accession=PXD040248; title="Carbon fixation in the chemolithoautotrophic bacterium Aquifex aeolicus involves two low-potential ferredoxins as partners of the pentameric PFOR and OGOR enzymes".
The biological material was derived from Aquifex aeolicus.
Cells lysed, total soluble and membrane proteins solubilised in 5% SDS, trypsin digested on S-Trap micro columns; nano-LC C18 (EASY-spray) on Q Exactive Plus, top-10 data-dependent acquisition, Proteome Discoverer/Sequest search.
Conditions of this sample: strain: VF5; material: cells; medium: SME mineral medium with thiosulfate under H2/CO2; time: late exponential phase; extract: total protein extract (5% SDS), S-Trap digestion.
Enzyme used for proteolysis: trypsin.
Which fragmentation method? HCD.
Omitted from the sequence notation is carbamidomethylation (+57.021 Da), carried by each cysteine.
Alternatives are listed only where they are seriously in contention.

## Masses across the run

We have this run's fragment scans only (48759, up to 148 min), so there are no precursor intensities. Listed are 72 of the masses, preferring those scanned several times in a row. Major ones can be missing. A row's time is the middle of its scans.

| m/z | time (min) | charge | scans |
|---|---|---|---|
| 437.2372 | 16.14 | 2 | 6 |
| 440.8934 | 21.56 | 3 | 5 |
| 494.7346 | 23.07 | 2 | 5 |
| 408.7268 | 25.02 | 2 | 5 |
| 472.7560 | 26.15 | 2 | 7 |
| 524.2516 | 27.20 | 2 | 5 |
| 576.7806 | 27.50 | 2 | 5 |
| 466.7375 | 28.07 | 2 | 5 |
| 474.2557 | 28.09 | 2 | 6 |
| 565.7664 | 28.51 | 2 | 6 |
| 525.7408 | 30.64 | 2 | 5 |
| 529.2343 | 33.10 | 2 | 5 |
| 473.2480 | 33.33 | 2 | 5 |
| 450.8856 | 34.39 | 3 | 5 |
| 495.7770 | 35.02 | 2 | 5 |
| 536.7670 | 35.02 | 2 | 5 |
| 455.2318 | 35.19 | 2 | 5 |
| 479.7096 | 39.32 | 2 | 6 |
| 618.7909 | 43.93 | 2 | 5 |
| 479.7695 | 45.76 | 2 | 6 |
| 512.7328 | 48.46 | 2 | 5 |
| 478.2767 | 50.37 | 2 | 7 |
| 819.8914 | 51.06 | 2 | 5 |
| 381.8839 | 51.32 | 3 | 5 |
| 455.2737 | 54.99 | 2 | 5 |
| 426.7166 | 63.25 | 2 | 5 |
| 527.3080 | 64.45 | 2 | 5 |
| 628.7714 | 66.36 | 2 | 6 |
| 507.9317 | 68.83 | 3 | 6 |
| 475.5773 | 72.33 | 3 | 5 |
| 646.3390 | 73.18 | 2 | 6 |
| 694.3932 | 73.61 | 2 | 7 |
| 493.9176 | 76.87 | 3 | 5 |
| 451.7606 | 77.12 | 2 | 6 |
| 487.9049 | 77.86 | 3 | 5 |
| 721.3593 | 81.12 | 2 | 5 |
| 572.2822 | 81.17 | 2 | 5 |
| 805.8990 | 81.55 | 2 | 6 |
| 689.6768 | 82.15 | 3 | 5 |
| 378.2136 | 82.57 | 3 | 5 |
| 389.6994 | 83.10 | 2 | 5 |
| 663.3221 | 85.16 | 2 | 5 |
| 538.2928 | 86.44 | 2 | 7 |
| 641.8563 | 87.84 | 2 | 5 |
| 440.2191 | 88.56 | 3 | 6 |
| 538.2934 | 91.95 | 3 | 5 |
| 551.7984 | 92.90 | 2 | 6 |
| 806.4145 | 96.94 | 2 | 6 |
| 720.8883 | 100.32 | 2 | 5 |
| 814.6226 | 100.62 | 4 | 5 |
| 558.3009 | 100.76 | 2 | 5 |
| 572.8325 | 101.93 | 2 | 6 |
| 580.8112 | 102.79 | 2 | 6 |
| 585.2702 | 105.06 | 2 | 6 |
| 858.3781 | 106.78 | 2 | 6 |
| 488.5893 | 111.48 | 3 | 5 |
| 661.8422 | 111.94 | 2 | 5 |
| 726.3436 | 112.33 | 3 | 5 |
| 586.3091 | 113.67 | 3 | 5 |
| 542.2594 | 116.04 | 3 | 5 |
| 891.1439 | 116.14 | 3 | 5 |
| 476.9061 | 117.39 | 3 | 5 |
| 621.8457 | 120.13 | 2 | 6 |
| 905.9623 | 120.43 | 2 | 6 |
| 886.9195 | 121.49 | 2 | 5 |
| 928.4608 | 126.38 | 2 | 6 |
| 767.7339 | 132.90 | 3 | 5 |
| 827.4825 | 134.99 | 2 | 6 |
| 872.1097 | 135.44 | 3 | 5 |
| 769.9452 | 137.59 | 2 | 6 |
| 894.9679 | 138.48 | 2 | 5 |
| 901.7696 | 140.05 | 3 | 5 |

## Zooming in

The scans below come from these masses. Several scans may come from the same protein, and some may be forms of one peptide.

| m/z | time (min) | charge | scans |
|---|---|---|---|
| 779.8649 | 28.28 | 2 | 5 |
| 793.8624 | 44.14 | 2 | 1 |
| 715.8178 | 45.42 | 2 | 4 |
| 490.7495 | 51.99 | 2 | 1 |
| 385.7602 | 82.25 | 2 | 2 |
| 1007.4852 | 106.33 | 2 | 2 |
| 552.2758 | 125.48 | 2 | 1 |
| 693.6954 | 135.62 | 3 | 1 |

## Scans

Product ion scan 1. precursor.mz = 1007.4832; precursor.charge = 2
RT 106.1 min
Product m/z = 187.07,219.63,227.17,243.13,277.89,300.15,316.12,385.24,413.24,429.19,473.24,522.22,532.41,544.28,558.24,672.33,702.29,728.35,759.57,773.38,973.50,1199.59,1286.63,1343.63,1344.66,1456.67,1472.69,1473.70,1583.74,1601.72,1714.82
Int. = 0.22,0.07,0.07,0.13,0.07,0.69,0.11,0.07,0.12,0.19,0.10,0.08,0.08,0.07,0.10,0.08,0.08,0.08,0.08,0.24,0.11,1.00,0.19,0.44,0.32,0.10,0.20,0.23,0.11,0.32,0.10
Matched peaks: 473.24 = y3+ | 544.28 = y4+ | 672.33 = y5+ | 773.38 = y6+ | 973.50 = y8+ | 1199.59 = y10+ | 1286.63 = y11+ | 1343.63 = y12+ | 1472.69 = y13+ | 1601.72 = y14+ | 1714.82 = y15+ | 187.07 = b2+ | 300.15 = b3+ | 413.24 = b4+ | 728.35 = b7+ | 1583.74 = y14-H2O+ | 385.24 = a4+ | 227.17 = int(II) | 243.13 = int(EI) | 316.12 = int(EEG) | 429.19 = int(IEEG) | 1473.70 = y13+ isotope
Top candidate: GEIIEEGSPETVTQAYYK
Assignment confidence: 99%
Other possibilities: none found
Source protein: ABC transporter (abcT4, O67181)

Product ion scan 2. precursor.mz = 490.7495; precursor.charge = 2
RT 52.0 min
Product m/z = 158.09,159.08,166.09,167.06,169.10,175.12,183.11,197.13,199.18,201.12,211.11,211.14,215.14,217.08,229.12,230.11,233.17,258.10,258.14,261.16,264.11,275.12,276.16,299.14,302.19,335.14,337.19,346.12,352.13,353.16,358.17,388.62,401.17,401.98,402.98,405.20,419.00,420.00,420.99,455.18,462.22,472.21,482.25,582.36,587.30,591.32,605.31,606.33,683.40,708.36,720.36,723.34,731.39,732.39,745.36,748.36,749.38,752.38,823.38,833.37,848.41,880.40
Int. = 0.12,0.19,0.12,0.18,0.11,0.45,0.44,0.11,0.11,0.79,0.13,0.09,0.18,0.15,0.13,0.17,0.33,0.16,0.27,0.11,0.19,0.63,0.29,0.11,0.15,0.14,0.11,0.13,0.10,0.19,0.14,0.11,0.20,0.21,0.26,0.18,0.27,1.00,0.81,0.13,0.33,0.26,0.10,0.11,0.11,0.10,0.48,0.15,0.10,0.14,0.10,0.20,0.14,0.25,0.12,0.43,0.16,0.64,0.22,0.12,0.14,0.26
Matched peaks: 276.16 = y2+ | 405.20 = y3+ | 605.31 = y5+ | 752.38 = y6+ | 229.12 = b2+ | 258.14 = y2-H2O+ | 211.11 = b2-H2O+ | 358.17 = b3-H2O+ | 201.12 = a2+
Top candidate: EVFLSEEK
Assignment confidence: 70%
Other possibilities: another sequence or form [30%]
Source protein: DEAD/DEAH box helicase (aq_1328, O67347), if the peptide is right

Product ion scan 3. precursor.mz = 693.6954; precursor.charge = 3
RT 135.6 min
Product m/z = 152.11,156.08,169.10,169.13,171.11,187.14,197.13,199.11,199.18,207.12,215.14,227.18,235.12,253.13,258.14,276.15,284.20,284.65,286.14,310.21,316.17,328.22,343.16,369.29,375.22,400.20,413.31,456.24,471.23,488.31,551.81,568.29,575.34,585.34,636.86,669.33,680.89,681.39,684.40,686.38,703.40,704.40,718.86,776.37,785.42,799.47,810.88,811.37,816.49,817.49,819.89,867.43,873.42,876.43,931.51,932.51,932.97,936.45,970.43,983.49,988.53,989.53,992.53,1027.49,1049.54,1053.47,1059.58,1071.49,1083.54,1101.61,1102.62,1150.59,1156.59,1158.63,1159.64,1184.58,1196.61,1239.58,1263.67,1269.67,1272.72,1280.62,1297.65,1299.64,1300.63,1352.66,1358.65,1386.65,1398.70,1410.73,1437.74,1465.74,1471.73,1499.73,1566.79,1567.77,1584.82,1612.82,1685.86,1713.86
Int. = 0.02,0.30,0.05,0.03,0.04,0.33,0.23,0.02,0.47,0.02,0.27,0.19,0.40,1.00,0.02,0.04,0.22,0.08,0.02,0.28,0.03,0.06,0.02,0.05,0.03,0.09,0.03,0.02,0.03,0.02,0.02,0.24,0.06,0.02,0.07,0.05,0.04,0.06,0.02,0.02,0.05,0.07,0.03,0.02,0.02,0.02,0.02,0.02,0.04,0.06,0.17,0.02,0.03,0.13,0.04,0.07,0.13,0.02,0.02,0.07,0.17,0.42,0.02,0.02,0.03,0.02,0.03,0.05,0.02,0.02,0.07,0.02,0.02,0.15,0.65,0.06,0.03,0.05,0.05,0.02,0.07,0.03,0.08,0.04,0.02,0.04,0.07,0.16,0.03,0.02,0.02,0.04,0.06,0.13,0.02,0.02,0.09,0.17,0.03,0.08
Matched peaks: nothing assigned
Top candidate: not identified
Several fragments fit a peptide of similar m/z: ILGLGDIQSLVEK [z=2] - 227.18 = b2+ | 276.15 = y2+ | 284.20 = b3+ | 375.22 = y3+ | 488.31 = y4+ | 575.34 = y5+ | 703.40 = y6+ | 931.51 = y8+ | 988.53 = y9+ | 1101.61 = y10+ | 1158.63 = y11+

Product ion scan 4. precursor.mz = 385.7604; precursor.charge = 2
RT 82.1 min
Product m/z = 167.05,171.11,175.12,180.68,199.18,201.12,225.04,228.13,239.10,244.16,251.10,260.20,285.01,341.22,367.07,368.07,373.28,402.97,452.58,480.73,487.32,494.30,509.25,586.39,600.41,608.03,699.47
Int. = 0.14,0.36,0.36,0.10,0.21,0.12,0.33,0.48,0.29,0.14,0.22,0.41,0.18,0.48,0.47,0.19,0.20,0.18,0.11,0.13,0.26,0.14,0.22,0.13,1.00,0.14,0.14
Matched peaks: 260.20 = y2+ | 373.28 = y3+ | 487.32 = y4+ | 244.16 = y4++ | 600.41 = y5+ | 699.47 = y6+ | 171.11 = b2+ | 494.30 = b5-NH3+ | 341.22 = int(LNL)
Top candidate: AVLNLLK
Assignment confidence: 95%
Other possibilities: none found
Source protein: DEAD/DEAH box helicase (aq_1328, O67347)

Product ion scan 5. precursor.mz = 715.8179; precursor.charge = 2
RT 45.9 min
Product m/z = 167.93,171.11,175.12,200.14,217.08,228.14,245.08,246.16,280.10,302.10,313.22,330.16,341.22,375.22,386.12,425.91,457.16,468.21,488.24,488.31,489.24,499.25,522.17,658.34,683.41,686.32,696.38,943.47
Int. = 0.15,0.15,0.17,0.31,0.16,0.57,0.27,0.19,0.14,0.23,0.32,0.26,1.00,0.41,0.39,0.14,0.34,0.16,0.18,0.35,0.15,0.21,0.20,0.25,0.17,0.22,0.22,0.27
Matched peaks: 330.16 = y3+ | 658.34 = y6+ | 943.47 = y9+ | 245.08 = b2+ | 302.10 = b3+ | 217.08 = a2+
Top candidate: DEGGEGEVEAKPVD
Assignment confidence: 90%
Other possibilities: none found
Source protein: Chaperone protein DnaK (dnaK, O67118)

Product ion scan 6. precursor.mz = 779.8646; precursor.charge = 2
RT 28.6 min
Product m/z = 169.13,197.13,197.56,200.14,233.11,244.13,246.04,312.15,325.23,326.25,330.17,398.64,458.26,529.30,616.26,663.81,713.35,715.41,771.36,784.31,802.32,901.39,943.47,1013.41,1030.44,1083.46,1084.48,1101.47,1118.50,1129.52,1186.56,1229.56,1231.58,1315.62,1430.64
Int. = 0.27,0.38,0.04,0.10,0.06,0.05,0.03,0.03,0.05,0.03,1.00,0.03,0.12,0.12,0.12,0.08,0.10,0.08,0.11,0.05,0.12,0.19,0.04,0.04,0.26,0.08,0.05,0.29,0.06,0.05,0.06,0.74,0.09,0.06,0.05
Matched peaks: 233.11 = y2+ | 330.17 = y3+ | 458.26 = y4+ | 529.30 = y5+ | 943.47 = y9+ | 1186.56 = y12+ | 244.13 = b2+ | 616.26 = b6+ | 802.32 = b8+ | 901.39 = b9+ | 1030.44 = b10+ | 1101.47 = b11+ | 1229.56 = b12+ | 663.81 = b13++ | 713.35 = b14++ | 312.15 = y3-H2O+ | 784.31 = b8-H2O+ | 1013.41 = b10-NH3+ | 1083.46 = b11-H2O+ | 771.36 = parent-NH3++ | 169.13 = int(PV-CO) | 197.13 = int(PV) | 200.14 = int(AK) | 325.23 = int(KPV)
Top candidate: KDEGGEGEVEAKPVD
Assignment confidence: 99%
Other possibilities: none found
Source protein: Chaperone protein DnaK (dnaK, O67118)

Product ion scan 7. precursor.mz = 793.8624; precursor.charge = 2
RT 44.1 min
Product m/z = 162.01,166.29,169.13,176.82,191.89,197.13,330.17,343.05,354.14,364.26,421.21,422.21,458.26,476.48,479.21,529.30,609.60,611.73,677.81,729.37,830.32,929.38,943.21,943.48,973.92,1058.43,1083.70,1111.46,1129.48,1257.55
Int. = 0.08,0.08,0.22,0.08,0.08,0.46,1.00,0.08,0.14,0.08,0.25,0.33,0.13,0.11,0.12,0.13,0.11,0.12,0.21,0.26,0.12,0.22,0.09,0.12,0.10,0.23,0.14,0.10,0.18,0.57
Against scan 6, the neutral mass is about 28.00 Da heavier. The peaks in common include that scan's y3+, y4+, y5+ and y9+. Shifted by that mass: that scan's b8+ to 830.32, b9+ to 929.38, b10+ to 1058.43, b11+ to 1129.48, b12+ to 1257.55.
Matched peaks: 330.17 = y3+ | 458.26 = y4+ | 529.30 = y5+ | 943.48 = y9+ | 830.32 = b8+ | 929.38 = b9+ | 1058.43 = b10+ | 1129.48 = b11+ | 1257.55 = b12+ | 677.81 = b13++ | 1111.46 = b11-H2O+ | 169.13 = int(PV-CO) | 197.13 = int(PV)
Top candidate: [Formyl]-KDEGGEGEVEAKPVD
Assignment confidence: 60%
Other possibilities: another sequence or form [40%]
Source protein: Chaperone protein DnaK (dnaK, O67118), if the peptide is right

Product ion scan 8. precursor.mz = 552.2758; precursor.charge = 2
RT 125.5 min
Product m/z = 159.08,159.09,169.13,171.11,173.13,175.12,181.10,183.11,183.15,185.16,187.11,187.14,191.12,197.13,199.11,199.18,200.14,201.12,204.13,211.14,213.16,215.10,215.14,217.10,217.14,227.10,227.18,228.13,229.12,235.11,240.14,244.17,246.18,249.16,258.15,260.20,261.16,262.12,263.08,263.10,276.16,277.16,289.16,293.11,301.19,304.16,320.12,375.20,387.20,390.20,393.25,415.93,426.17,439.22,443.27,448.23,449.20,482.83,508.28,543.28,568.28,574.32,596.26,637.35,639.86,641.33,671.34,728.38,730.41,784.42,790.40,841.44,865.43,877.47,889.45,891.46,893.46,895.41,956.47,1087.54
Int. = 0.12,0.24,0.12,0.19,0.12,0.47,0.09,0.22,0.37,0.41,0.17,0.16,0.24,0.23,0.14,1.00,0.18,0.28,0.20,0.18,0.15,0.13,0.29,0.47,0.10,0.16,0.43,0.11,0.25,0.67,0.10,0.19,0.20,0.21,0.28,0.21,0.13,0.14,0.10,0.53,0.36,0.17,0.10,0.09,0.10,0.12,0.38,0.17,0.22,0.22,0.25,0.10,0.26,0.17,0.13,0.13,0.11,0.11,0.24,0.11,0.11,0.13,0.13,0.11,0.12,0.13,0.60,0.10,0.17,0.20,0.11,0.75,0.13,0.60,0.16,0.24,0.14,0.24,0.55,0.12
Matched peaks: 246.18 = y2+ | 393.25 = y3+ | 508.28 = y4+ | 671.34 = y5+ | 784.42 = y6+ | 841.44 = y7+ | 956.47 = y8+ | 263.10 = b2+ | 320.12 = b3+ | 596.26 = b5+ | 235.11 = a2+ | 568.28 = a5+ | 426.17 = int(YDF) | 449.20 = int(DGLY)
Top candidate: FDGLYDFVK
Assignment confidence: 99%
Other possibilities: none found
Source protein: DEAD/DEAH box helicase (aq_1328, O67347)

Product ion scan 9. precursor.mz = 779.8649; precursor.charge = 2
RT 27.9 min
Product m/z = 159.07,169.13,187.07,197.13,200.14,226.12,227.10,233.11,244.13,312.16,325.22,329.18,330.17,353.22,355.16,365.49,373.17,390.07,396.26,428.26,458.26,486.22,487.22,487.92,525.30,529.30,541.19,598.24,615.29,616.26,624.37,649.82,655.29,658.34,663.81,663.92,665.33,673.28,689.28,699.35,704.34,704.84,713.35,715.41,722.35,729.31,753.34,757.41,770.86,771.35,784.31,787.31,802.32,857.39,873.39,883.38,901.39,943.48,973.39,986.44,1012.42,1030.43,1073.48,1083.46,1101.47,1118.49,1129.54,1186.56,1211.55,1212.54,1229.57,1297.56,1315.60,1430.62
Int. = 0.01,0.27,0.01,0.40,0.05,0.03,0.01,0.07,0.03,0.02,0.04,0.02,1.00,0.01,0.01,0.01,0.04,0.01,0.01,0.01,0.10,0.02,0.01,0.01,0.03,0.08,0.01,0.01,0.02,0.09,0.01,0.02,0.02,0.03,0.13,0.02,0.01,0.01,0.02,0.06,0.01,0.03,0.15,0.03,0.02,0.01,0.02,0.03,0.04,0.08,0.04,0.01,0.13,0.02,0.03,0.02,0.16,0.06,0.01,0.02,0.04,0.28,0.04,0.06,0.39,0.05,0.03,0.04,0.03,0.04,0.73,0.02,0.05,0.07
The same precursor as scan 6. The peaks in common include that scan's b13++, b14++, y2+, y3+, y4+, y5+, y9+ and y12+.
Matched peaks: 233.11 = y2+ | 330.17 = y3+ | 458.26 = y4+ | 529.30 = y5+ | 658.34 = y6+ | 757.41 = y7+ | 943.48 = y9+ | 1129.54 = y11+ | 1186.56 = y12+ | 1315.60 = y13+ | 1430.62 = y14+ | 244.13 = b2+ | 373.17 = b3+ | 487.22 = b5+ | 616.26 = b6+ | 673.28 = b7+ | 802.32 = b8+ | 901.39 = b9+ | 1030.43 = b10+ | 1101.47 = b11+ | 1229.57 = b12+ | 615.29 = b12++ | 663.81 = b13++ | 713.35 = b14++ | 312.16 = y3-H2O+ | 226.12 = b2-H2O+ | 227.10 = b2-NH3+ | 355.16 = b3-H2O+ | 598.24 = b6-H2O+ | 784.31 = b8-H2O+ | 883.38 = b9-H2O+ | 1012.42 = b10-H2O+ | 1083.46 = b11-H2O+ | 1211.55 = b12-H2O+ | 1212.54 = b12-NH3+ | 704.34 = b14-H2O++ | 704.84 = b14-NH3++ | 1073.48 = a11+ | 770.86 = parent-H2O++ | 771.35 = parent-NH3++ | 169.13 = int(PV-CO) | 197.13 = int(PV) | 200.14 = int(AK) | 325.22 = int(KPV) | 329.18 = int(EAK) | 396.26 = int(AKPV)
Top candidate: KDEGGEGEVEAKPVD
Assignment confidence: 99%
Other possibilities: none found
Source protein: Chaperone protein DnaK (dnaK, O67118)

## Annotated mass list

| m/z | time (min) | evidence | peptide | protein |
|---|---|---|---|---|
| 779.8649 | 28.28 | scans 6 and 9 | KDEGGEGEVEAKPVD | dnaK |
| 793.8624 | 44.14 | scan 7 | [Formyl]-KDEGGEGEVEAKPVD (uncertain) | dnaK, if the peptide is right |
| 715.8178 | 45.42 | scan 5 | DEGGEGEVEAKPVD | dnaK |
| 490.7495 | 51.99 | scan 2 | EVFLSEEK (uncertain) | DEAD/DEAH box helicase (O67347), if the peptide is right |
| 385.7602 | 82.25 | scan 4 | AVLNLLK | DEAD/DEAH box helicase (O67347) |
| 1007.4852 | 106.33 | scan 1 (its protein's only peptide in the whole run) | GEIIEEGSPETVTQAYYK | abcT4 (rests on one peptide) |
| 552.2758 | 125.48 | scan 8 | FDGLYDFVK | DEAD/DEAH box helicase (O67347) |
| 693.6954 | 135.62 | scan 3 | unassigned | - |

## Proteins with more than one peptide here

- Scans 4 and 8: 2 peptides of DEAD/DEAH box helicase (aq_1328, O67347). These scans cover residues 528-536 and 713-719 of its 764 residues. Scan 2 may belong here too.
- Scans 5, 6 and 9: 2 peptides of Chaperone protein DnaK (dnaK, O67118). These scans cover residues 618-632 of its 632 residues. Scan 7 may belong here too.